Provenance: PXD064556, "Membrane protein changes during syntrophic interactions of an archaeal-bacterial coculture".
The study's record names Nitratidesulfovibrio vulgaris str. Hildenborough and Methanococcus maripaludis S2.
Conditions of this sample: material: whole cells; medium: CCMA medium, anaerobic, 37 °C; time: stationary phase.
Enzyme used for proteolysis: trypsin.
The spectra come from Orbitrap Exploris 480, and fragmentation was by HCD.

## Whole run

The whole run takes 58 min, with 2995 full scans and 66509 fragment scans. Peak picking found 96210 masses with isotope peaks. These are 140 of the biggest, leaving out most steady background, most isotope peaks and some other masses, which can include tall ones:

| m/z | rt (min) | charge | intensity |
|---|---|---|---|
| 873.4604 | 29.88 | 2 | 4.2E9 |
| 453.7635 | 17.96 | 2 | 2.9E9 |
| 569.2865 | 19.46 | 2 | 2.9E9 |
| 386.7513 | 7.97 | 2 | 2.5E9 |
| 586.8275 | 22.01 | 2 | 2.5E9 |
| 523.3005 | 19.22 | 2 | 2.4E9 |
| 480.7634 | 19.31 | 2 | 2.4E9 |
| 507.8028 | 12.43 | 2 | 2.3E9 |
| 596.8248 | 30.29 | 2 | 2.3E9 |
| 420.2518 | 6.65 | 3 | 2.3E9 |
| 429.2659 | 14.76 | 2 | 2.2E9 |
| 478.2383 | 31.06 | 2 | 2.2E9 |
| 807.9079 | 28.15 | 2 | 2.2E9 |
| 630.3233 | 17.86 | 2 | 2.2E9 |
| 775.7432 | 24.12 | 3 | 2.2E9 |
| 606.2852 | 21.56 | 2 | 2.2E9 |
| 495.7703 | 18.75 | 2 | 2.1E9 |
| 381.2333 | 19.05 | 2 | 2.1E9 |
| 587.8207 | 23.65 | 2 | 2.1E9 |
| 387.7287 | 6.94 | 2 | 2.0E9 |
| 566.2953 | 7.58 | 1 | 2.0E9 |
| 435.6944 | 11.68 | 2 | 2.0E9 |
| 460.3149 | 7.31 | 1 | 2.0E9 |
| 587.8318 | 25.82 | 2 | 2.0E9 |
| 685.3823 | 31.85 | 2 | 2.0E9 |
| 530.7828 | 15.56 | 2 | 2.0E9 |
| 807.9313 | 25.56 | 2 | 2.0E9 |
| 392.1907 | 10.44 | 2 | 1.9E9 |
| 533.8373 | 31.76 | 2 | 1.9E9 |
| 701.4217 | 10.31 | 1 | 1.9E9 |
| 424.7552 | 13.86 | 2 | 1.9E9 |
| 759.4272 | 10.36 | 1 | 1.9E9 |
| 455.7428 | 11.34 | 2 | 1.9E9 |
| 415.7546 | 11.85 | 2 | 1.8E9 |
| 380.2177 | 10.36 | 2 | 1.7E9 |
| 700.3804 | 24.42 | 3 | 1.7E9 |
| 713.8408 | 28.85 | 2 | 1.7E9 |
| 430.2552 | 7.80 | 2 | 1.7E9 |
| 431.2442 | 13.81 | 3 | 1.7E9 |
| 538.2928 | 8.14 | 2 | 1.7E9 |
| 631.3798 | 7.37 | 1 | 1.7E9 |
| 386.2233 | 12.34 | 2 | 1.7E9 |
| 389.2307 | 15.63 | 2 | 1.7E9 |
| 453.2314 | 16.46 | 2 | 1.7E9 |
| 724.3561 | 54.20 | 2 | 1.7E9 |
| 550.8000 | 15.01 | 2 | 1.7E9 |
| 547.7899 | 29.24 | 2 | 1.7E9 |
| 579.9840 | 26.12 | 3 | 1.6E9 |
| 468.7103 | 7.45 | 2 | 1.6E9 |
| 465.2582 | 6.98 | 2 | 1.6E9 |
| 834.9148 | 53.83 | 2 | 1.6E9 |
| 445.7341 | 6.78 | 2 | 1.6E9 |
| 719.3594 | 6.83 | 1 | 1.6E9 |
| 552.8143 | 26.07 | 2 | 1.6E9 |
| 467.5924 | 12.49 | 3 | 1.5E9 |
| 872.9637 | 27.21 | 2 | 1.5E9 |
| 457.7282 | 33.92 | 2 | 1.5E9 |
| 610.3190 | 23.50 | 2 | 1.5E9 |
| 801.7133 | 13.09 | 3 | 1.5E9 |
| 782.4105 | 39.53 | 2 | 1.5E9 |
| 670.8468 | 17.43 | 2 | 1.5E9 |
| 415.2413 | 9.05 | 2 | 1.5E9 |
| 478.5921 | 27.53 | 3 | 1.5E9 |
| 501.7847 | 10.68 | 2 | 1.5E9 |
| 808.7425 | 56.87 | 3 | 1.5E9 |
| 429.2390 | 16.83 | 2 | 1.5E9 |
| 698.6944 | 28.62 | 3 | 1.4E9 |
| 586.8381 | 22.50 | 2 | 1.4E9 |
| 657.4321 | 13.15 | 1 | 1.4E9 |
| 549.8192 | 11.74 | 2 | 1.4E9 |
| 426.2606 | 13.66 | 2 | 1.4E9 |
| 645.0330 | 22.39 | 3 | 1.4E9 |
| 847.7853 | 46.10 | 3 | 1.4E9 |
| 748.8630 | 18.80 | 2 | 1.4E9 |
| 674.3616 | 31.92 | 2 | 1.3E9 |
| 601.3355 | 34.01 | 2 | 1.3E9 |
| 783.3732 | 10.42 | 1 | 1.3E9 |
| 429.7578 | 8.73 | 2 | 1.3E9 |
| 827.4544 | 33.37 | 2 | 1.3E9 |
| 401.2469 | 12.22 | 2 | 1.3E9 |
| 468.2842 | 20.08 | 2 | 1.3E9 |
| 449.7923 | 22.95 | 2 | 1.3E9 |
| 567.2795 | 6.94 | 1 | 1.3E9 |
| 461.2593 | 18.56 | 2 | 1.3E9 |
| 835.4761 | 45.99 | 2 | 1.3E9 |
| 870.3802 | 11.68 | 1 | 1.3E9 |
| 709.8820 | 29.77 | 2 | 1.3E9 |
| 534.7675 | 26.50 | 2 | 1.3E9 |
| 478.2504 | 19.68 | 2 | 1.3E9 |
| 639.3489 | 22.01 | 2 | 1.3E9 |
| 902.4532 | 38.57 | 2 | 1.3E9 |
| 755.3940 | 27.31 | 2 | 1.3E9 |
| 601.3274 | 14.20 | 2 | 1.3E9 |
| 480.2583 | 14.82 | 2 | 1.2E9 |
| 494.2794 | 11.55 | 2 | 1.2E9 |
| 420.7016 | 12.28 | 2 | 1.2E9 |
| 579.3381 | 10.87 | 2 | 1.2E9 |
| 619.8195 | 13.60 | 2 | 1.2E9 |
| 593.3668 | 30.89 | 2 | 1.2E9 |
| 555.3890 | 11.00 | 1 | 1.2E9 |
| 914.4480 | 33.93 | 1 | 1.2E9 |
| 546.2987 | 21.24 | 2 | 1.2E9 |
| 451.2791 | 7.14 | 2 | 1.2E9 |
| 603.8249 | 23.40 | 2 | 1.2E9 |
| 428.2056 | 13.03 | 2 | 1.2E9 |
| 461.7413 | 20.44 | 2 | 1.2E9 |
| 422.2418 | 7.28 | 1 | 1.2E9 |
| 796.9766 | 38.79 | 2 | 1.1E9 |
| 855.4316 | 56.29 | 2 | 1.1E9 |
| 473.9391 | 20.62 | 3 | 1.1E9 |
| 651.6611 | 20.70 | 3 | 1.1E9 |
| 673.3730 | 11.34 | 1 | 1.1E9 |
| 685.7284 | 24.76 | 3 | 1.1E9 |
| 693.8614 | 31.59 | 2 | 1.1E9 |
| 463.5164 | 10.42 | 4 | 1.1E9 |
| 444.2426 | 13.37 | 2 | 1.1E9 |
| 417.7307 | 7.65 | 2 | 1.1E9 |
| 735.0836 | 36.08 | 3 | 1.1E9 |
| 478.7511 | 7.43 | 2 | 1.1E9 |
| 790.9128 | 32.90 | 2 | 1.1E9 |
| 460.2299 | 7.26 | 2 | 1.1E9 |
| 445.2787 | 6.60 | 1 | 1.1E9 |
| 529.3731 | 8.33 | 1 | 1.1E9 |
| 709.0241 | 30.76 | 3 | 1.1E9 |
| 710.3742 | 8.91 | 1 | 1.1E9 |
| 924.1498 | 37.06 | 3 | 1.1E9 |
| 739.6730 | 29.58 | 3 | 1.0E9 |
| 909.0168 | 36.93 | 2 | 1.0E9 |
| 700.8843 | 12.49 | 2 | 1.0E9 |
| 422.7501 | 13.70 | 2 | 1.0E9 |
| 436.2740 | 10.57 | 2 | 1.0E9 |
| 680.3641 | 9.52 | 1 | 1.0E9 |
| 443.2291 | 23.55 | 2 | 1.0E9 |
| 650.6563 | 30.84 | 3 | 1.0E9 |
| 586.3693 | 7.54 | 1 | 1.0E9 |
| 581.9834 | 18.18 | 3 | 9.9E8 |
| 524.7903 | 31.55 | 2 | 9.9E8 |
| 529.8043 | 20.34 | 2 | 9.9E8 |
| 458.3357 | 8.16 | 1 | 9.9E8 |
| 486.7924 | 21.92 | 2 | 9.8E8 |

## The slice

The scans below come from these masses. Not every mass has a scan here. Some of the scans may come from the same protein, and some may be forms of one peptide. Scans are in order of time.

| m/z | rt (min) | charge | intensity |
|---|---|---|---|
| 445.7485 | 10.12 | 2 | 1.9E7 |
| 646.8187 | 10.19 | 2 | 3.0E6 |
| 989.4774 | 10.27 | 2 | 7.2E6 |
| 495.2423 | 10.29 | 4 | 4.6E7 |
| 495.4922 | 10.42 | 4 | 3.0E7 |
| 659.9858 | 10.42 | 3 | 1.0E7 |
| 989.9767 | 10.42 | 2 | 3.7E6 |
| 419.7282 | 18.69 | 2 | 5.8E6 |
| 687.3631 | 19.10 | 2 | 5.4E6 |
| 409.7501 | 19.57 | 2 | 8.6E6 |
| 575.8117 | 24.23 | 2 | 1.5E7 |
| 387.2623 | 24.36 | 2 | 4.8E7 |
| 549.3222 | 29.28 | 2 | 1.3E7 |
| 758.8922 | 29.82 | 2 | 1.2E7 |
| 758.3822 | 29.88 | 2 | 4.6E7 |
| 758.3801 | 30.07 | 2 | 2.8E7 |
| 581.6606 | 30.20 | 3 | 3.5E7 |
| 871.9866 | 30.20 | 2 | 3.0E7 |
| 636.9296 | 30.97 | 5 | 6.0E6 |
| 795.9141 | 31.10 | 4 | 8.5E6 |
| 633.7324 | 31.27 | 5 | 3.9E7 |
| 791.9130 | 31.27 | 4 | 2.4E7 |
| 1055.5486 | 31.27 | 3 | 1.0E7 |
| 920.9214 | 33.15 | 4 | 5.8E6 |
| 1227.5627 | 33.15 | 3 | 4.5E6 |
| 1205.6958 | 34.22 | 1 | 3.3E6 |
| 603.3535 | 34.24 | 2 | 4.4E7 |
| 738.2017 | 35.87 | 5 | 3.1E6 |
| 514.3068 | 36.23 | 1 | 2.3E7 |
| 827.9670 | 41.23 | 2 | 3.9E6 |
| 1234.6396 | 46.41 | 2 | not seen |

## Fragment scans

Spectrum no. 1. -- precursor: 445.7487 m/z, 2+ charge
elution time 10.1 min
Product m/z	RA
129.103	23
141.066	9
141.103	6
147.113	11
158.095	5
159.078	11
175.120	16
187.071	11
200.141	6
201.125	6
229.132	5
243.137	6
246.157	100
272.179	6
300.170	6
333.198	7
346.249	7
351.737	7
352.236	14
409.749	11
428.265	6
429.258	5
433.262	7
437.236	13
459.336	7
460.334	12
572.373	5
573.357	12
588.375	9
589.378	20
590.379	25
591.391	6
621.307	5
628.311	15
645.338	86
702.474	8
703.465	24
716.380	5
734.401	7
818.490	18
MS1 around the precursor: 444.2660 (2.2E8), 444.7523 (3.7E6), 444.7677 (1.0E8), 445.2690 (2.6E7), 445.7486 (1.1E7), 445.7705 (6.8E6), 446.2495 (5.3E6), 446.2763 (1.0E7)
Annotated peaks:
y1-17 158.095
DA-28 internal 159.078
y1 175.120
DA internal 187.071
y2-17 229.132
y2 246.157
b3 433.262
p-17^2 437.236
y5 621.307
b5-17 628.311
b5 645.338
b6 716.380
y6 734.401
Top hit: RLYPDAR [50%]
From: Type III pantothenate kinase (coaX, Q72F93, Nitratidesulfovibrio vulgaris), if the peptide is right

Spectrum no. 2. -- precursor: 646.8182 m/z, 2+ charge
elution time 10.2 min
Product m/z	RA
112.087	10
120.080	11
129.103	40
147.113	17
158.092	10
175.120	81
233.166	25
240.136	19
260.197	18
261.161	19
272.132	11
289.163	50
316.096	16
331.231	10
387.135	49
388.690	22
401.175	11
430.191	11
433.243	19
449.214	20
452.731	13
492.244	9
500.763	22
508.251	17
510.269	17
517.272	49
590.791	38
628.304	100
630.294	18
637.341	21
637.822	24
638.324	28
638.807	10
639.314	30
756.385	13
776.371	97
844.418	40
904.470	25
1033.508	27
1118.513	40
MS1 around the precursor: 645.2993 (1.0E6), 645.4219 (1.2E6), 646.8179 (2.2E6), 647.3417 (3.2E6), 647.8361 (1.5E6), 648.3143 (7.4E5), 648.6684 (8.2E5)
Annotated peaks:
imm. R-17 112.087
y1-17 158.092
y1 175.120
y2-18 272.132
b6^2 388.690
y4-17 401.175
b3 449.214
y9-17^2 492.244
y9^2 500.763
y5 517.272
y6-18 628.304
b5-17 630.294
y8 844.418
b10 1118.513
Top hit: YERPTEVGADR [90%]
From: Type III pantothenate kinase (coaX, Q72F93, Nitratidesulfovibrio vulgaris)

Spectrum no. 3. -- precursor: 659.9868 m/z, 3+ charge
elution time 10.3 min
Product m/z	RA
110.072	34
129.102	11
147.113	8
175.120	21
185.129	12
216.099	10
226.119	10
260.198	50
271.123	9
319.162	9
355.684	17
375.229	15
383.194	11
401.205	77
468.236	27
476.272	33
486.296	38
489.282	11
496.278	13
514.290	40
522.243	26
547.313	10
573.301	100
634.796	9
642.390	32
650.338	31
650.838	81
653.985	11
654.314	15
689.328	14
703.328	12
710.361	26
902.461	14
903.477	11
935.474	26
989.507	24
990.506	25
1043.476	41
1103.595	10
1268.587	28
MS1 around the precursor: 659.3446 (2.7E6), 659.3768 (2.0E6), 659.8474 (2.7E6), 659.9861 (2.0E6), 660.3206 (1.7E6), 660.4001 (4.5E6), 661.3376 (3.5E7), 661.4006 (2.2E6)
Annotated peaks:
imm. H 110.072
y1 175.120
PQ internal 226.119
b2-17 271.123
y6^2 355.684
y8^2 468.236
b9^2 522.243
y5 573.301
b11^2 634.796
p-18^3 653.985
p-17^3 654.314
b12^2 703.328
y6 710.361
y8 935.474
b9 1043.476
b11 1268.587
Top hit: MRPHTGSFEPQHPVSDR [90%]
From: ThiH protein (thiH, Q72AA4, Nitratidesulfovibrio vulgaris)

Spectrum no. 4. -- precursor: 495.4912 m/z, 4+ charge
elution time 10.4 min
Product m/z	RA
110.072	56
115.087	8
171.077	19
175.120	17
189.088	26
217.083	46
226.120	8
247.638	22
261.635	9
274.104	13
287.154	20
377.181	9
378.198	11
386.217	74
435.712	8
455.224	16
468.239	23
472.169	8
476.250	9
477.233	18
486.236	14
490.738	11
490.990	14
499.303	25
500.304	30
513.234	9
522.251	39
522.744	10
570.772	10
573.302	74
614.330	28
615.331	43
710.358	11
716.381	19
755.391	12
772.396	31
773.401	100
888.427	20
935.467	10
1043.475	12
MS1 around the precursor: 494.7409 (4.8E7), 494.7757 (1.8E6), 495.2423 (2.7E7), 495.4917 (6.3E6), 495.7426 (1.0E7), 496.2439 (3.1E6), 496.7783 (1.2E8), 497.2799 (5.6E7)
Annotated peaks:
imm. H 110.072
y1 175.120
b4^2 261.635
y5^2 287.154
y3 377.181
y8^2 468.239
y4 476.250
y13^3 486.236
p-18^4 490.738
p-17^4 490.990
b9-18^2 513.234
b10^2 570.772
y5 573.302
y6 710.358
y8 935.467
b9 1043.475
Top hit: MRPHTGSFEPQHPVSDR at M+1 [99%]
From: ThiH protein (thiH, Q72AA4, Nitratidesulfovibrio vulgaris)

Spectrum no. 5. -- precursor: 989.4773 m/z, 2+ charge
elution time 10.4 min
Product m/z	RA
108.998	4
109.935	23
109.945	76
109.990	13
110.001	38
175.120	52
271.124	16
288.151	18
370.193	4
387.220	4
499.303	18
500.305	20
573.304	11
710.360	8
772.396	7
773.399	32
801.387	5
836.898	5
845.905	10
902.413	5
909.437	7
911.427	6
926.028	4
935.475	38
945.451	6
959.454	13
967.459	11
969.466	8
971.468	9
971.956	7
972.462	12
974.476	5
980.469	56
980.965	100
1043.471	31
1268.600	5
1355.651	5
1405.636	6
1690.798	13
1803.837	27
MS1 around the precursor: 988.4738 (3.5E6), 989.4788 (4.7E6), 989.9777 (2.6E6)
Same neutral mass as scan 3, in a different charge state and at about the same time. Recurring here: scan 3's b9, b11, y1, y5, y6 and y8.
Annotated peaks:
y1 175.120
b2-17 271.124
b2 288.151
y5 573.304
y6 710.360
b14^2 801.387
y15-18^2 836.898
y15^2 845.905
b16^2 902.413
y8 935.475
p-18^2 980.469
p-17^2 980.965
b9 1043.471
b11 1268.600
y12 1355.651
b12 1405.636
y15 1690.798
b16 1803.837
Top hit: MRPHTGSFEPQHPVSDR [90%]
From: ThiH protein (thiH, Q72AA4, Nitratidesulfovibrio vulgaris)

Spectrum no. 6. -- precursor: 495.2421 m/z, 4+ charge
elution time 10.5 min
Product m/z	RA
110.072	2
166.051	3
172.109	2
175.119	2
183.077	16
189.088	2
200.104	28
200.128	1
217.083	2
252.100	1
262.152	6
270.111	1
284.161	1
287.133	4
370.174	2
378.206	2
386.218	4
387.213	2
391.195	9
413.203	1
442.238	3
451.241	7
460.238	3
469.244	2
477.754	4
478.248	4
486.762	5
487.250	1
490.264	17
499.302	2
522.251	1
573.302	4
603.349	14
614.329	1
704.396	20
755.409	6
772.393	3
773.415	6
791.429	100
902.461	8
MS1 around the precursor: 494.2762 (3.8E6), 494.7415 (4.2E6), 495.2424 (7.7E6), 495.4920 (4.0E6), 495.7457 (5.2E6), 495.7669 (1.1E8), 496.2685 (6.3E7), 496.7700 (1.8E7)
Annotated peaks:
imm. H 110.072
y1 175.119
b4 522.251
y5 573.302
Top hit: MRPHTGSFEPQHPVSDR [60%]
From: ThiH protein (thiH, Q72AA4, Nitratidesulfovibrio vulgaris), if the peptide is right
Likely interfering peptide: AQSTLVESR (2+), giving b2 200.104, y2 262.152, b3 287.133, y3 391.195, y4 490.264, y5 603.349, y6 704.396, y7 791.429

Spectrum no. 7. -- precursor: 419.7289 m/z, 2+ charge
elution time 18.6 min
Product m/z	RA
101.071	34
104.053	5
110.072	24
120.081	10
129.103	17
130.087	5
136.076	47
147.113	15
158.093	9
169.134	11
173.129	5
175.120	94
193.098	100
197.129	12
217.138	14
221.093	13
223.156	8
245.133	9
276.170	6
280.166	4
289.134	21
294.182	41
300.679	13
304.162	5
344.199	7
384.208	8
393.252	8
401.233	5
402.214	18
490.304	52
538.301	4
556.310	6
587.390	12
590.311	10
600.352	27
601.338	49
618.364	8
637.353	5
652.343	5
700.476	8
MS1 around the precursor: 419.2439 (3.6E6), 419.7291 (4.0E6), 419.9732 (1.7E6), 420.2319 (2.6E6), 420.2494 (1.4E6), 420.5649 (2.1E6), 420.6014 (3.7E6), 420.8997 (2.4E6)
Annotated peaks:
imm. Q 101.071
imm. F 120.081
y1-18 129.103
y1-17 130.087
imm. Y 136.076
y1 147.113
PV-28 internal 169.134
a2 193.098
PV internal 197.129
b2 221.093
y2-18 276.170
y2 294.182
PVF internal 344.199
y3 393.252
y4 490.304
y5-17 601.338
y5 618.364
Top hit: GYQPVFK [99%]
From: ThiH protein (thiH, Q72AA4, Nitratidesulfovibrio vulgaris)

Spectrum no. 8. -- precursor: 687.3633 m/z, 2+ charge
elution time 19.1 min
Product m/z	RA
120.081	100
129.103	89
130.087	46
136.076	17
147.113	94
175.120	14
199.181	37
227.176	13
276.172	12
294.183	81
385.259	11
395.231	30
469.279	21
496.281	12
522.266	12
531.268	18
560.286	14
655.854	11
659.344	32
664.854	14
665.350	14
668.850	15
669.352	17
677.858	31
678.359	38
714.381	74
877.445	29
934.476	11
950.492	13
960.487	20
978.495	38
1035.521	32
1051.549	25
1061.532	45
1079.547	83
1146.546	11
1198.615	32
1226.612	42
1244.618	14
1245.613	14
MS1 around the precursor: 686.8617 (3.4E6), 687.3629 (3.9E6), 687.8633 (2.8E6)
Annotated peaks: -
Top hit: no confident match

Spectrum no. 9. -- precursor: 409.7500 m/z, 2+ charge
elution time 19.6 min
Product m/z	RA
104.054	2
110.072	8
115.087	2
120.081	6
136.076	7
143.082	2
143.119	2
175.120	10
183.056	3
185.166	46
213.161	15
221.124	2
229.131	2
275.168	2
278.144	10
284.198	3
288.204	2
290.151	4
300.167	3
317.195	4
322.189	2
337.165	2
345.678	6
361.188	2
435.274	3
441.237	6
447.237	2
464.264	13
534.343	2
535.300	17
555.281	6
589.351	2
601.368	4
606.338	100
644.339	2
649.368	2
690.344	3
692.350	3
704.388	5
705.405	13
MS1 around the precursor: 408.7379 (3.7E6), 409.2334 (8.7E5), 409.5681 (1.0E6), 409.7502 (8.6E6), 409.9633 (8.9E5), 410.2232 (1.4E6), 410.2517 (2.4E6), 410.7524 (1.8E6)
Annotated peaks:
AA-28 internal 115.087
imm. F 120.081
AA internal 143.082
y1 175.120
a2 185.166
b2 213.161
y2-17 229.131
b3 284.198
AAF internal 290.151
y3-17 300.167
y3 317.195
AAFA internal 361.188
y4-17 447.237
y4 464.264
y5 535.300
y6 606.338
y7 705.405
Top hit: LVAAFAAR [99%]
From: Type III pantothenate kinase (coaX, Q72F93, Nitratidesulfovibrio vulgaris)
Likely interfering peptide: HRPSVDVLFR (3+), giving y2 322.189, y3 435.274, y4 534.343, y5 649.368, b6 692.350

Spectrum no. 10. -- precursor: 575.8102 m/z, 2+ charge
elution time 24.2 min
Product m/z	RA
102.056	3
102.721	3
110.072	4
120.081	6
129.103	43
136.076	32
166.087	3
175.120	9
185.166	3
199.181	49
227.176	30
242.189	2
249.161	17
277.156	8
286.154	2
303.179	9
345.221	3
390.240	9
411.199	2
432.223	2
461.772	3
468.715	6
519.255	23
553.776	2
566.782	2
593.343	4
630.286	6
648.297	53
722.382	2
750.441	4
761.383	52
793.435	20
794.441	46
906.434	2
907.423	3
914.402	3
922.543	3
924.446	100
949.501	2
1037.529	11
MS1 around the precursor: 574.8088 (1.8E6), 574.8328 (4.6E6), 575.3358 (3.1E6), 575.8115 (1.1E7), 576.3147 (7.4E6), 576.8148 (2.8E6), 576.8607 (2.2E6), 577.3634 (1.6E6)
Annotated peaks:
imm. E 102.056
imm. Y 136.076
y1 175.120
a2 199.181
b2 227.176
LY-28 internal 249.161
LY internal 277.156
y2-17 286.154
y2 303.179
b3 390.240
y3 432.223
y4 519.255
y5-18 630.286
y5 648.297
y6 761.383
y7-18 906.434
y7-17 907.423
y7 924.446
y8 1037.529
Top hit: LLYLESEQR [99%]
From: Type III pantothenate kinase (coaX, Q72F93, Nitratidesulfovibrio vulgaris)

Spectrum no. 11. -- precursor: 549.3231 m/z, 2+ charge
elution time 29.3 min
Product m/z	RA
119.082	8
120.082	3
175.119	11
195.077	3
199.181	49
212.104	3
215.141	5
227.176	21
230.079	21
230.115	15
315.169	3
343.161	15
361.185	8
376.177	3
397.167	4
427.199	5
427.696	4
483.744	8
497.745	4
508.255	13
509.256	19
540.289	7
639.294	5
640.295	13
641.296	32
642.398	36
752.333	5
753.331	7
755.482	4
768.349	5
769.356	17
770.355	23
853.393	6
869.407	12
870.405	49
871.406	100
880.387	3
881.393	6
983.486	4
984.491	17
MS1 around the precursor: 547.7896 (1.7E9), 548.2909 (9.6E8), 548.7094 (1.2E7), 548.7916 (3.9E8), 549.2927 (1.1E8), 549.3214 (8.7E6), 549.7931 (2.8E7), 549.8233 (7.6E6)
Annotated peaks:
y1 175.119
b2 230.079
a3 315.169
b3 343.161
y6 642.398
y7 755.482
Top hit: DNLIPLGVTR [90%]
From: ThiH protein (thiH, Q72AA4, Nitratidesulfovibrio vulgaris)

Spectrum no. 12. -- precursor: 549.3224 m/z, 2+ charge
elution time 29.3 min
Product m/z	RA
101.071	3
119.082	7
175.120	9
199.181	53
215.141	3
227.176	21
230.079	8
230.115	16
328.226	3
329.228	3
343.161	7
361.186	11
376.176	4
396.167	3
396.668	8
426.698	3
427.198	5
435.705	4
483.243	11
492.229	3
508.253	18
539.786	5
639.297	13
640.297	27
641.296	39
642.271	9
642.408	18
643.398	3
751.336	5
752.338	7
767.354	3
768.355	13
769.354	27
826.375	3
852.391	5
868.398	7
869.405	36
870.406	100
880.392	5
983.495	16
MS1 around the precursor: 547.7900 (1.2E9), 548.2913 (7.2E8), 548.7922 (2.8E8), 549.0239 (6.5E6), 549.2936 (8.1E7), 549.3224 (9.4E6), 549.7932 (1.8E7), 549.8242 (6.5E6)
The same precursor as scan 11 and at about the same time. The peaks in common include scan 11's b2, b3 and y1.
Annotated peaks:
y1 175.120
b2 230.079
b3 343.161
Top hit: DNLIPLGVTR [90%]
From: ThiH protein (thiH, Q72AA4, Nitratidesulfovibrio vulgaris)
Likely interfering peptide: LLTQMFGER (2+), giving b2 227.176, b3 328.226, y4 508.253, y6 767.354, y7 868.398

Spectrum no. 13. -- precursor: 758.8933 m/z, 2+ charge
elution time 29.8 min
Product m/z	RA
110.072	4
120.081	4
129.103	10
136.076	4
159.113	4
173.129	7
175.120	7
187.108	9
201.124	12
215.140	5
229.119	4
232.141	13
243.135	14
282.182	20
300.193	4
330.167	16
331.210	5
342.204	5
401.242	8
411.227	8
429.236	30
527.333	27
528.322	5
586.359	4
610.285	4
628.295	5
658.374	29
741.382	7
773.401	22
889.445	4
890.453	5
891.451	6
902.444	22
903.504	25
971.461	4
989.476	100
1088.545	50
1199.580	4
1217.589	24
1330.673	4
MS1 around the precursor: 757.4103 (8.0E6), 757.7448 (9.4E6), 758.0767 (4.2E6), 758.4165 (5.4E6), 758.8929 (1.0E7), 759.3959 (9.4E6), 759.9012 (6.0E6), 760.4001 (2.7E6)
Annotated peaks:
a2 159.113
SL-28 internal 173.129
y1 175.120
b2 187.108
SL internal 201.124
LE-28 internal 215.140
EV internal 229.119
y2 232.141
LE internal 243.135
b3-18 282.182
b3 300.193
SLE internal 330.167
y3 331.210
LEV internal 342.204
a4 401.242
b4-18 411.227
b4 429.236
y5 527.333
y6 658.374
y7 773.401
y8 902.444
y9-18 971.461
y9 989.476
y10 1088.545
y11-18 1199.580
y11 1217.589
y12 1330.673
Top hit: VSLEVSEDMPVVGR [99%]
From: Type III pantothenate kinase (coaX, Q72F93, Nitratidesulfovibrio vulgaris)

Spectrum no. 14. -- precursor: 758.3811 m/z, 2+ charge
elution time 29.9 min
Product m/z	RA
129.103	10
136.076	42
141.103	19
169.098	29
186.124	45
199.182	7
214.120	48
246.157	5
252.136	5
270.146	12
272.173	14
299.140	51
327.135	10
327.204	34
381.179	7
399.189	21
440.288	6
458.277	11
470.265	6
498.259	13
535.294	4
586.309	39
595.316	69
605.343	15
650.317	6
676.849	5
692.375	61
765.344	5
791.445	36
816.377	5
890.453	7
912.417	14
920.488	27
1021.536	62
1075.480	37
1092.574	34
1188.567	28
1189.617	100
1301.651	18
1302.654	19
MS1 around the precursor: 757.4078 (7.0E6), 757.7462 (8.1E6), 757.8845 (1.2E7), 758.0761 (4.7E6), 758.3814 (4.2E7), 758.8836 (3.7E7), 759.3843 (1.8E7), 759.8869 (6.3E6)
Annotated peaks:
imm. Y 136.076
PA-28 internal 141.103
PA internal 169.098
PAT-18 internal 252.136
PAT internal 270.146
y2 272.173
a2 299.140
b2 327.135
PATE internal 399.189
y4 458.277
PATEV internal 498.259
y11-18^2 586.309
y11^2 595.316
y5 605.343
y12^2 676.849
y6 692.375
y7 791.445
y8 920.488
y9 1021.536
y10 1092.574
y11 1189.617
Top hit: YYPATEVSFSVPR [99%]
From: ThiH protein (thiH, Q72AA4, Nitratidesulfovibrio vulgaris)

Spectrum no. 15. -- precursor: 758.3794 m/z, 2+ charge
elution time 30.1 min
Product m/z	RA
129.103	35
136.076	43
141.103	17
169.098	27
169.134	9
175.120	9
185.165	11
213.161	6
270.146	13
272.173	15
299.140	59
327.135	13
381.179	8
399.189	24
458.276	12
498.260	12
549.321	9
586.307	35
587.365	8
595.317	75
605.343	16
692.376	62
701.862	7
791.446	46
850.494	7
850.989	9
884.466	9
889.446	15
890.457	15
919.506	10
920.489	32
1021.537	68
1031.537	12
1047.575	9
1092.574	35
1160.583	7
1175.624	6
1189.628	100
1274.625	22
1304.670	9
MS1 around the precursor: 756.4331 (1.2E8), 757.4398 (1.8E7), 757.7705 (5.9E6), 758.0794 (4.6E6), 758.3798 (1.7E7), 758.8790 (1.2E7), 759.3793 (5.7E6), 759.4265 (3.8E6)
The same precursor as scan 14 and at about the same time. Shared peaks include that scan's y5, y6, y7, y8, y9, y10, y11 and y11^2.
Annotated peaks:
imm. Y 136.076
PA-28 internal 141.103
PA internal 169.098
y1 175.120
PAT internal 270.146
y2 272.173
a2 299.140
b2 327.135
PATE internal 399.189
y4 458.276
PATEV internal 498.260
y11-18^2 586.307
y11^2 595.317
y5 605.343
y6 692.376
y7 791.446
y8 920.489
y9 1021.537
y10 1092.574
y11 1189.628
Top hit: YYPATEVSFSVPR [99%]
From: ThiH protein (thiH, Q72AA4, Nitratidesulfovibrio vulgaris)
Likely interfering peptide: LVEQQQELFNLR (2+), giving b2 213.161, y4 549.321, y7 919.506, y9 1175.624, y10 1304.670

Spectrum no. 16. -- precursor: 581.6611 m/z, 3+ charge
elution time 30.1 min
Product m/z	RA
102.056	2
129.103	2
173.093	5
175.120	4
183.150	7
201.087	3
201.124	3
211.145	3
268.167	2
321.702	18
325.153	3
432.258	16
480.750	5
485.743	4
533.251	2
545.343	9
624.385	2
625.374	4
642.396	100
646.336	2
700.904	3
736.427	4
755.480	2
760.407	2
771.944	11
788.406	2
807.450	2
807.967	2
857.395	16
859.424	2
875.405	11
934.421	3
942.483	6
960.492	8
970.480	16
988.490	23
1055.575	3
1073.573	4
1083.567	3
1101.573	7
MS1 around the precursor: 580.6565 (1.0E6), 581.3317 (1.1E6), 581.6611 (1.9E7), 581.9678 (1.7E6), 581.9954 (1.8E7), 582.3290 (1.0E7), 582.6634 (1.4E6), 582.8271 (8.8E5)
Against scan 11, the neutral mass is about 645.33 Da heavier. The peaks in common include that scan's y1, y6 and y7. Shifted by that mass: scan 11's b2 to 875.405 (b8 here), b3 to 988.490 (b9 here).
Annotated peaks:
a1 102.056
a2 173.093
y1 175.120
IP-28 internal 183.150
b2 201.087
VT internal 201.124
IP internal 211.145
PLG internal 268.167
y6^2 321.702
b4-18 325.153
y4 432.258
b9-18^2 485.743
FRDN internal 533.251
y5 545.343
y6-18 624.385
y6-17 625.374
y6 642.396
b6 646.336
y12^2 700.904
y13^2 736.427
y7 755.480
y14^2 771.944
b8-18 857.395
b8 875.405
a9 960.492
b9-18 970.480
b9 988.490
a10 1073.573
b10-18 1083.567
b10 1101.573
Top hit: EAAAFRDNLIPLGVTR [99%]
From: ThiH protein (thiH, Q72AA4, Nitratidesulfovibrio vulgaris)

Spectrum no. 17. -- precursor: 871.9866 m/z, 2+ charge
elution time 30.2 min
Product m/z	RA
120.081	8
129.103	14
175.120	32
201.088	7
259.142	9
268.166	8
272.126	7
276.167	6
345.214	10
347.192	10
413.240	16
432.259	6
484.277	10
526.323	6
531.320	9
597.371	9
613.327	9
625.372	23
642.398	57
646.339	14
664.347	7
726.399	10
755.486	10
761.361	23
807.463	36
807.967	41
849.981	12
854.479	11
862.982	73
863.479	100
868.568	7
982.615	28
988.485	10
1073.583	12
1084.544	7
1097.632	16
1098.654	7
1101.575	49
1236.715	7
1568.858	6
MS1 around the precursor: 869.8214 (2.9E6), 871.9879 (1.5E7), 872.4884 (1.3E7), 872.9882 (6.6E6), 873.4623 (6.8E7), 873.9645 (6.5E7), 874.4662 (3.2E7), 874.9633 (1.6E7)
The same neutral mass as scan 16, in a different charge state and at about the same time. Shared peaks include that scan's b2, b6, b9, b10, y1, y4, y6 and y7.
Annotated peaks:
imm. F 120.081
y1 175.120
b2 201.088
y2-17 259.142
PLG internal 268.166
b3 272.126
y2 276.167
y4 432.259
y6-17 625.372
y6 642.398
b6 646.339
y7 755.486
b7 761.361
y15^2 807.463
y15^2+i 807.967
p-18^2 862.982
p-17^2 863.479
y8 868.568
y9 982.615
b9 988.485
a10 1073.583
b10-17 1084.544
y10 1097.632
b10 1101.575
y11-17 1236.715
b15 1568.858
Top hit: EAAAFRDNLIPLGVTR [99%]
From: ThiH protein (thiH, Q72AA4, Nitratidesulfovibrio vulgaris)

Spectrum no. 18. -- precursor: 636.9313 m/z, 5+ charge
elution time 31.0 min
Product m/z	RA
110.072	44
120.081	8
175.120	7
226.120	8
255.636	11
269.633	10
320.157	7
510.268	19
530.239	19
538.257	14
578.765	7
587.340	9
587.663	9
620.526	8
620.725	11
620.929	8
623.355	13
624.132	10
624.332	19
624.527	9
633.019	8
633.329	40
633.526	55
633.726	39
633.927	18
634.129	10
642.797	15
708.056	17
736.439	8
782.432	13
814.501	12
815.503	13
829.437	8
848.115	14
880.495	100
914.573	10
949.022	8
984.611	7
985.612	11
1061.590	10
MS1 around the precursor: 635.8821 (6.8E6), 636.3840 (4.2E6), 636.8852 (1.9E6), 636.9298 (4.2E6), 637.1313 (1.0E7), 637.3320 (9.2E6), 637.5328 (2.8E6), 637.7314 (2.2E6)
Annotated peaks:
imm. H 110.072
imm. F 120.081
y1 175.120
PQ internal 226.120
y4^2 255.636
b4^2 269.633
b5^2 320.157
y4 510.268
b9^2 530.239
b4 538.257
b10^2 578.765
y5 623.355
p-64^5 624.132
p-64^5+i 624.332
p-64^5+2i 624.527
y16^3 633.019
p-18^5 633.329
p-17^5 633.526
p-17^5+i 633.726
p-17^5+2i 633.927
p-17^5+3i 634.129
b11^2 642.797
y18^3 708.056
y6 736.439
y13^2 782.432
y22^3 848.115
y15^2 880.495
y16^2 949.022
y18^2 1061.590
Top hit: M(ox)RPHTGSFEPQHPVSDRELVQILTAYR [90%]
From: ThiH protein (thiH, Q72AA4, Nitratidesulfovibrio vulgaris)

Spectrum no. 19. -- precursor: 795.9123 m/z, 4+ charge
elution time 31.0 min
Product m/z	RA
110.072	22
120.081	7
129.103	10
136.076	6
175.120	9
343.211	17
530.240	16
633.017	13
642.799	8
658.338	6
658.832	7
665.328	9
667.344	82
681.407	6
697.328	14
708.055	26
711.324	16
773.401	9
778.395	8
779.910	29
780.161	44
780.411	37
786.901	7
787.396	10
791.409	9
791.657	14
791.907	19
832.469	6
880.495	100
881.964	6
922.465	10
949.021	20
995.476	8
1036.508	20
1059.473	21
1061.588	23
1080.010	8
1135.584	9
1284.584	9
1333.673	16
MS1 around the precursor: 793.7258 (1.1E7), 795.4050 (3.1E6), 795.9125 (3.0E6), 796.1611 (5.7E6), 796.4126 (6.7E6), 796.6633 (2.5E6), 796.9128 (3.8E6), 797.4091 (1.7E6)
The same neutral mass as scan 18, at another charge and at about the same time. Shared peaks include scan 18's b9^2, b11^2, y1, y15^2, y16^2, y16^3, y18^2 and y18^3.
Annotated peaks:
imm. H 110.072
imm. F 120.081
imm. Y 136.076
y1 175.120
b9^2 530.240
y16^3 633.017
b11^2 642.799
y11^2 681.407
y18^3 708.055
b12^2 711.324
p-64^4 779.910
p-64^4+i 780.161
p-64^4+2i 780.411
p-18^4 791.409
p-17^4 791.657
p-17^4+i 791.907
y15^2 880.495
y16^2 949.021
b9-64 995.476
b9 1059.473
y18^2 1061.588
b11 1284.584
Top hit: M(ox)RPHTGSFEPQHPVSDRELVQILTAYR [60%]
From: ThiH protein (thiH, Q72AA4, Nitratidesulfovibrio vulgaris), if the peptide is right

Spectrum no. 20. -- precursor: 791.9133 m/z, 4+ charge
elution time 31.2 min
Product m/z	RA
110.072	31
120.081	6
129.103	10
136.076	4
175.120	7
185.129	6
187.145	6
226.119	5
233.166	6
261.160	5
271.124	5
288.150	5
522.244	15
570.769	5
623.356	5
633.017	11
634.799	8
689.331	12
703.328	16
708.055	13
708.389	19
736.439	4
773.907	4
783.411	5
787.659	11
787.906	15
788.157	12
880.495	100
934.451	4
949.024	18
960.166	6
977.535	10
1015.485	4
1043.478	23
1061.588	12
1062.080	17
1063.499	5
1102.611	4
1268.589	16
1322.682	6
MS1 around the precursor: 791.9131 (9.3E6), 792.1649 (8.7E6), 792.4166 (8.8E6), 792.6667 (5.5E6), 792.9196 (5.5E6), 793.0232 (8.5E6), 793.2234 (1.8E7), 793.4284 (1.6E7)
Relative to scan 18, the neutral mass is about 16.00 Da lighter. The peaks in common include that scan's y1, y5, y6, y15^2, y16^2, y16^3, y18^2 and y18^3. Moved by the same mass, divided by the ion's charge: scan 18's b9^2 to 522.244, b10^2 to 570.769, b11^2 to 634.799.
Annotated peaks:
imm. H 110.072
imm. F 120.081
imm. Y 136.076
y1 175.120
PQ internal 226.119
b2-17 271.124
b2 288.150
b9^2 522.244
b10^2 570.769
y5 623.356
y16^3 633.017
b11^2 634.799
b12^2 703.328
y18^3 708.055
y18^3+i 708.389
y6 736.439
p-17^4 787.659
p-17^4+i 787.906
p-17^4+2i 788.157
y15^2 880.495
y16^2 949.024
a9 1015.485
b9 1043.478
y18^2 1061.588
y18^2+i 1062.080
b11 1268.589
Top hit: MRPHTGSFEPQHPVSDRELVQILTAYR [90%]
From: ThiH protein (thiH, Q72AA4, Nitratidesulfovibrio vulgaris)

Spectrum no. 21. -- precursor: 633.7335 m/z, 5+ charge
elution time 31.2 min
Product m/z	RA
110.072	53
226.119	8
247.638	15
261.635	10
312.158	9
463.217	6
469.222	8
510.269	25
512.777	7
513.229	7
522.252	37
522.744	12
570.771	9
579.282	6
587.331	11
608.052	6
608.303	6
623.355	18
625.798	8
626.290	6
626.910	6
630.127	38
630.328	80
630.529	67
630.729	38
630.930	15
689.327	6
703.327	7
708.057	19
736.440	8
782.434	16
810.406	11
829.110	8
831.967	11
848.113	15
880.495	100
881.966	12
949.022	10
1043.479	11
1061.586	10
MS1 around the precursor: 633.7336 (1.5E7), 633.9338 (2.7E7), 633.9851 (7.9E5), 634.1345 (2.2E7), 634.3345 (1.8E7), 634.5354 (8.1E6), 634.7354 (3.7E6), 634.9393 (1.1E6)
The same neutral mass as scan 20, in a different charge state and at about the same time. Shared peaks include that scan's b10^2, b12^2, y5, y6, y15^2, y16^2, y18^2 and y18^3.
Annotated peaks:
imm. H 110.072
PQ internal 226.119
b4^2 261.635
b5^2 312.158
b12^3 469.222
y4 510.269
b10^2 570.771
y15^3 587.331
y5 623.355
b11-18^2 625.798
b11-17^2 626.290
p-18^5 630.127
p-17^5 630.328
p-17^5+i 630.529
p-17^5+2i 630.729
p-17^5+3i 630.930
b12^2 703.327
y18^3 708.057
y6 736.440
y13^2 782.434
b21^3 810.406
y21^3 829.110
y14^2 831.967
y22^3 848.113
y15^2 880.495
y16^2 949.022
b9 1043.479
y18^2 1061.586
Top hit: MRPHTGSFEPQHPVSDRELVQILTAYR [90%]
From: ThiH protein (thiH, Q72AA4, Nitratidesulfovibrio vulgaris)

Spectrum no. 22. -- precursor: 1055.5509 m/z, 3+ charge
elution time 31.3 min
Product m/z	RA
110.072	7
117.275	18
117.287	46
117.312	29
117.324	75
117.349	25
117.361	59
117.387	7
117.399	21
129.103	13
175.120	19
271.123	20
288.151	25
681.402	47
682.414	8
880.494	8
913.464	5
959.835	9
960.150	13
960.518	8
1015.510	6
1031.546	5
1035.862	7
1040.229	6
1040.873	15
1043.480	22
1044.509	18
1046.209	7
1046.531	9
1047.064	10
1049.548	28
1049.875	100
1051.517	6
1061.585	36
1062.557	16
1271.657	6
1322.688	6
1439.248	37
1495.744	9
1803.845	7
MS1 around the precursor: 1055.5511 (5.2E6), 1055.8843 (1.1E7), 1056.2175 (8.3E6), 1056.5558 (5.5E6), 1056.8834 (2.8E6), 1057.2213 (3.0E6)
The same neutral mass as scan 21, in a different charge state and at about the same time. Shared peaks include that scan's b9, y15^2 and y18^2.
Annotated peaks:
imm. H 110.072
y1 175.120
b2-17 271.123
b2 288.151
y11^2 681.402
y15^2 880.494
y25^3 959.835
b9 1043.480
p-18^3 1049.548
p-17^3 1049.875
y18^2 1061.585
b22^2 1271.657
y25^2 1439.248
b26^2 1495.744
b16 1803.845
Top hit: MRPHTGSFEPQHPVSDRELVQILTAYR [60%]
From: ThiH protein (thiH, Q72AA4, Nitratidesulfovibrio vulgaris), if the peptide is right

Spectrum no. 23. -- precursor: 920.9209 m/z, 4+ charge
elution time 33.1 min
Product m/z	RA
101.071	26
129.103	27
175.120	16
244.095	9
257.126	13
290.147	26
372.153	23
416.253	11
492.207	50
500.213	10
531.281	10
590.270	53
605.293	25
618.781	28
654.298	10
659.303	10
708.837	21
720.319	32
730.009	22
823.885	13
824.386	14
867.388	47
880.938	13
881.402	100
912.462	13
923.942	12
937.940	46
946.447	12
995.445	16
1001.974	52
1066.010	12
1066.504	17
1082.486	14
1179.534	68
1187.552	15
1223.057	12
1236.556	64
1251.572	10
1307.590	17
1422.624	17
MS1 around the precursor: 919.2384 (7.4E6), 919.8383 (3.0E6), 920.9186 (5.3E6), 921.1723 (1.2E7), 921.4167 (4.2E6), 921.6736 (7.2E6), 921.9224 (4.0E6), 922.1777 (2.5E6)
Annotated peaks:
imm. Q 101.071
y1 175.120
GAD internal 244.095
QQ internal 257.126
y2 290.147
QGAD internal 372.153
b4 416.253
y4 492.207
b5 531.281
y10^2 590.270
y5 605.293
y11^2 618.781
y12^2 654.298
b13^2 659.303
b14^2 708.837
y6 720.319
b21^3 730.009
b16^2 823.885
b16^2+i 824.386
y7 867.388
b17^2 881.402
b18^2 937.940
y8 995.445
b19^2 1001.974
y9 1082.486
y10 1179.534
b23^2 1187.552
b24^2 1223.057
y11 1236.556
b25^2 1251.572
y12 1307.590
y13 1422.624
Top hit: STKVDMTSGMAHAVTEDLQQGADAGPSQFDISDDR [99%]
From: ThiH protein (thiH, Q72AA4, Nitratidesulfovibrio vulgaris)

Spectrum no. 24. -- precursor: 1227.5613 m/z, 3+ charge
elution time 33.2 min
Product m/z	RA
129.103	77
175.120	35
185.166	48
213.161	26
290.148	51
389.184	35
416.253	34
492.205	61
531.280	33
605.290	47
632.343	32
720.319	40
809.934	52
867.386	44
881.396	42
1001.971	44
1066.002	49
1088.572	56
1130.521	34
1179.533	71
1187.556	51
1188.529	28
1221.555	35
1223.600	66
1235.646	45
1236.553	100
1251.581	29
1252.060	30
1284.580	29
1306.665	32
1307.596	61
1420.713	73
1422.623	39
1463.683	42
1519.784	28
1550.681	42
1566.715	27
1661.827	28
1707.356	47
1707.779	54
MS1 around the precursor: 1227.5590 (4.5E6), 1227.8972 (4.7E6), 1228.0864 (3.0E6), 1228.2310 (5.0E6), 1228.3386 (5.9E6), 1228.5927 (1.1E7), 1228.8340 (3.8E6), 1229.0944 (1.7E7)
The same neutral mass as scan 23, in a different charge state and at about the same time. Recurring here: that scan's y4, y5, y6, y7, y10, y11, y12 and y13.
Annotated peaks:
y1 175.120
y2 290.148
b4 416.253
y4 492.205
b5 531.280
y5 605.290
y6 720.319
y7 867.386
b17^2 881.396
b19^2 1001.971
b20^2 1066.002
y10 1179.533
p-18^3 1221.555
y11 1236.553
b25^2 1251.581
y12 1307.596
y13 1422.623
y15 1550.681
Top hit: STKVDMTSGMAHAVTEDLQQGADAGPSQFDISDDR [90%]
From: ThiH protein (thiH, Q72AA4, Nitratidesulfovibrio vulgaris)

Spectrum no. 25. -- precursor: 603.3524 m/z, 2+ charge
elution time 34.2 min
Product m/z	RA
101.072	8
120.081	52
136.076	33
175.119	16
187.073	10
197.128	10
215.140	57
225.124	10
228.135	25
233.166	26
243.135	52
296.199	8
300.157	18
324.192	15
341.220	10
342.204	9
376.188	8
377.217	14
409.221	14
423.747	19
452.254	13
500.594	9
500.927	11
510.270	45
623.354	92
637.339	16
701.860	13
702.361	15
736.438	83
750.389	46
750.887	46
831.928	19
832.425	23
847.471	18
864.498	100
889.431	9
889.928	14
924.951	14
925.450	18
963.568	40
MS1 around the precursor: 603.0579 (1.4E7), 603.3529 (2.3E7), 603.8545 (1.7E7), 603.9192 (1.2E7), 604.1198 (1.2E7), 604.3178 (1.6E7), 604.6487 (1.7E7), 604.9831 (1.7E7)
Relative to scan 20, the neutral mass is about 1958.93 Da lighter. Recurring here: that scan's y1, y5 and y6.
Annotated peaks:
imm. Q 101.072
imm. Y 136.076
y1 175.119
a2 215.140
b2-18 225.124
VQ internal 228.135
b2 243.135
b3-18 324.192
LVQ internal 341.220
b3 342.204
y3 409.221
y7-18^2 423.747
b4-18 452.254
y4 510.270
y5 623.354
y6 736.438
y7-17 847.471
y7 864.498
y8 963.568
Top hit: ELVQILTAYR [99%]
From: ThiH protein (thiH, Q72AA4, Nitratidesulfovibrio vulgaris)

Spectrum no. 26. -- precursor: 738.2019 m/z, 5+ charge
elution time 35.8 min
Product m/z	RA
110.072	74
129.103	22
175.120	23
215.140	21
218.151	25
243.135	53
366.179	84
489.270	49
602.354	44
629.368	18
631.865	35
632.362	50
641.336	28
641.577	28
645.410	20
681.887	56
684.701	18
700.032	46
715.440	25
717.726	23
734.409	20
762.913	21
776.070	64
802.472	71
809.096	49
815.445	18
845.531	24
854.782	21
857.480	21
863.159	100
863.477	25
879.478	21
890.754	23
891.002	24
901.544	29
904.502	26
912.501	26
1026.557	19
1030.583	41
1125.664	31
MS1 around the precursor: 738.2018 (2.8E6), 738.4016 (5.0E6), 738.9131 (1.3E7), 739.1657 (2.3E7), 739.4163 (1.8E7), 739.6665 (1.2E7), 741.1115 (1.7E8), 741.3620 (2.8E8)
Annotated peaks:
imm. H 110.072
y1 175.120
b10^2 631.865
b10^2+i 632.362
y18^3 700.032
y20^3 776.070
y21^3 809.096
y22^3 854.782
b9 1125.664
Top hit: FLWRPLQLAHVDLPVPLENRYERPTEVGADR [60%]
From: Type III pantothenate kinase (coaX, Q72F93, Nitratidesulfovibrio vulgaris), if the peptide is right
Likely interfering peptide: VEHPAVLSLAQHLEKNGVEVSLLGVDAK (4+), giving y2 218.151, b3 366.179, y5 489.270, y6 602.354, y7 715.440, y8 802.472, y9 901.544, y10 1030.583

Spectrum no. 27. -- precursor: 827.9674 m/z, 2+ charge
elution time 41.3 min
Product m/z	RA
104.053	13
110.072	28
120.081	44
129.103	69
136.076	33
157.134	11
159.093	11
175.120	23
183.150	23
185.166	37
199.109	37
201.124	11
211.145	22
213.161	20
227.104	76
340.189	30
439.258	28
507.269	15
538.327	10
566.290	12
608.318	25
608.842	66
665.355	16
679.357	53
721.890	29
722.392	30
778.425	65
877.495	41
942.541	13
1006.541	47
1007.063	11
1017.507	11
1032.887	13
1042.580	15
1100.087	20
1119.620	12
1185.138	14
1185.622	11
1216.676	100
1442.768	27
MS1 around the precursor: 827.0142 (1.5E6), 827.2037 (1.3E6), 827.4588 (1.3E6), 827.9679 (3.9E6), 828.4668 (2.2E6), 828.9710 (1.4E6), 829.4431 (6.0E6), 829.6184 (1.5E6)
Annotated peaks:
imm. F 120.081
y1 175.120
LP-28 internal 183.150
a2 185.166
PE-28 internal 199.109
LP internal 211.145
b2 213.161
PE internal 227.104
LPE internal 340.189
b4 439.258
y5 507.269
PLEVV internal 538.327
y6 608.318
y12^2 608.842
PEPLEV internal 665.355
y7 679.357
y14^2 721.890
y14^2+i 722.392
y10 1006.541
y11 1119.620
y12 1216.676
y14 1442.768
Top hit: VLPEPLEVVATGGFAR [99%]
From: Type III pantothenate kinase (coaX, Q72F93, Nitratidesulfovibrio vulgaris)

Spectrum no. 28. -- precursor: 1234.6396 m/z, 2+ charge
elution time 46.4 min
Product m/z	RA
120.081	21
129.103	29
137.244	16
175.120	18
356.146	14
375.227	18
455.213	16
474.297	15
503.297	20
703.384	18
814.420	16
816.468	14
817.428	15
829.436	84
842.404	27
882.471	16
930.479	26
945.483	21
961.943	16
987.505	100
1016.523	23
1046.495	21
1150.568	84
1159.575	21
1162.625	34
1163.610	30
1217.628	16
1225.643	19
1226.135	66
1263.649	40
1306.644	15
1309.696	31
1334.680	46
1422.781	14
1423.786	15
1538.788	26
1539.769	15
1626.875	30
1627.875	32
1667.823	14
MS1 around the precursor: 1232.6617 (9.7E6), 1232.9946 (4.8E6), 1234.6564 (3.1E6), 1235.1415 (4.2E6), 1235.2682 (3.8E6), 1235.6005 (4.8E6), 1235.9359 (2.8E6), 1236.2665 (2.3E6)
Annotated peaks:
imm. F 120.081
y1 175.120
y5 503.297
y7 703.384
y8 816.468
b8 842.404
y17^2 882.471
y18-18^2 930.479
b10 1046.495
b11 1159.575
y12 1162.625
p-18^2 1225.643
p-17^2 1226.135
b12 1306.644
y13 1309.696
y14 1422.781
y14+i 1423.786
y16 1626.875
y16+i 1627.875
Top hit: STTTSLNHGFIFGFAALAEGVTAR [90%]
From: Type III pantothenate kinase (coaX, Q72F93, Nitratidesulfovibrio vulgaris)
Likely interfering peptide: AGLKEGNFGAAFGNVDENMLEGFALYGTPEEVVEK (3+), giving y3 375.227, y4 474.297, b8 817.428, y7 829.436, b10 945.483, y9 987.505, b11 1016.523, y10 1150.568, y11 1263.649, y14 1538.788, y15 1667.823

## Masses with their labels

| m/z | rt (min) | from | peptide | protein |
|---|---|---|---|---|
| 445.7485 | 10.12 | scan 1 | RLYPDAR (uncertain) | coaX, if the peptide is right |
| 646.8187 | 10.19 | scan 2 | YERPTEVGADR | coaX |
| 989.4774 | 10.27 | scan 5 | MRPHTGSFEPQHPVSDR | thiH |
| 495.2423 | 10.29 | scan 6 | MRPHTGSFEPQHPVSDR (uncertain) | thiH, if the peptide is right |
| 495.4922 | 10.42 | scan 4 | MRPHTGSFEPQHPVSDR at M+1 | thiH |
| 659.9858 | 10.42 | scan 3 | MRPHTGSFEPQHPVSDR | thiH |
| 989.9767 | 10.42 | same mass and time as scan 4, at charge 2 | MRPHTGSFEPQHPVSDR at M+1 | thiH |
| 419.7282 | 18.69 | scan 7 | GYQPVFK | thiH |
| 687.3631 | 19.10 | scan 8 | unassigned | - |
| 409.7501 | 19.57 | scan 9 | LVAAFAAR | coaX |
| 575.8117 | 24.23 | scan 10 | LLYLESEQR | coaX |
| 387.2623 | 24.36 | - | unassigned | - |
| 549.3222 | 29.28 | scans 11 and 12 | DNLIPLGVTR | thiH |
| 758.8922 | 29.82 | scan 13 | VSLEVSEDMPVVGR | coaX |
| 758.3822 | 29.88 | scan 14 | YYPATEVSFSVPR | thiH |
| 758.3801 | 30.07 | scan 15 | YYPATEVSFSVPR | thiH |
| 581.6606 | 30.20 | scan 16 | EAAAFRDNLIPLGVTR | thiH |
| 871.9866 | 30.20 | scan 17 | EAAAFRDNLIPLGVTR | thiH |
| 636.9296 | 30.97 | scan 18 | M(ox)RPHTGSFEPQHPVSDRELVQILTAYR | thiH |
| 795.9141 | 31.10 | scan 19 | M(ox)RPHTGSFEPQHPVSDRELVQILTAYR (uncertain) | thiH, if the peptide is right |
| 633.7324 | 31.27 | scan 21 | MRPHTGSFEPQHPVSDRELVQILTAYR | thiH |
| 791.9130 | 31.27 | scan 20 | MRPHTGSFEPQHPVSDRELVQILTAYR | thiH |
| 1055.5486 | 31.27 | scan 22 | MRPHTGSFEPQHPVSDRELVQILTAYR (uncertain) | thiH, if the peptide is right |
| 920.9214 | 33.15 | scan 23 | STKVDMTSGMAHAVTEDLQQGADAGPSQFDISDDR | thiH |
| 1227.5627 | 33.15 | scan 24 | STKVDMTSGMAHAVTEDLQQGADAGPSQFDISDDR | thiH |
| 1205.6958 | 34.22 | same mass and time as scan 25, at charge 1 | ELVQILTAYR | thiH |
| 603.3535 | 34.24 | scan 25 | ELVQILTAYR | thiH |
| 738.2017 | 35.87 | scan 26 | FLWRPLQLAHVDLPVPLENRYERPTEVGADR (uncertain) | coaX, if the peptide is right |
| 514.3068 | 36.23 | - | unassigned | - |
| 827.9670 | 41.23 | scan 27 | VLPEPLEVVATGGFAR | coaX |
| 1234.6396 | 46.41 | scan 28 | STTTSLNHGFIFGFAALAEGVTAR | coaX |

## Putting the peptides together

- Scans 2, 9, 10, 13, 27 and 28: 6 peptides of Type III pantothenate kinase (coaX, Q72F93, Nitratidesulfovibrio vulgaris). These scans cover residues 103-121, 175-212, 216-231 and 254-262 of its 262 residues. Scans 1 and 26 may belong here too.
- Scans 3, 4, 5, 7, 11, 12, 14, 15, 16, 17, 18, 20, 21, 23, 24 and 25: 8 peptides of ThiH protein (thiH, Q72AA4, Nitratidesulfovibrio vulgaris). These scans cover residues 247-286, 300-315, 364-398 and 411-417 of its 444 residues. Scans 6, 19 and 22 may belong here too.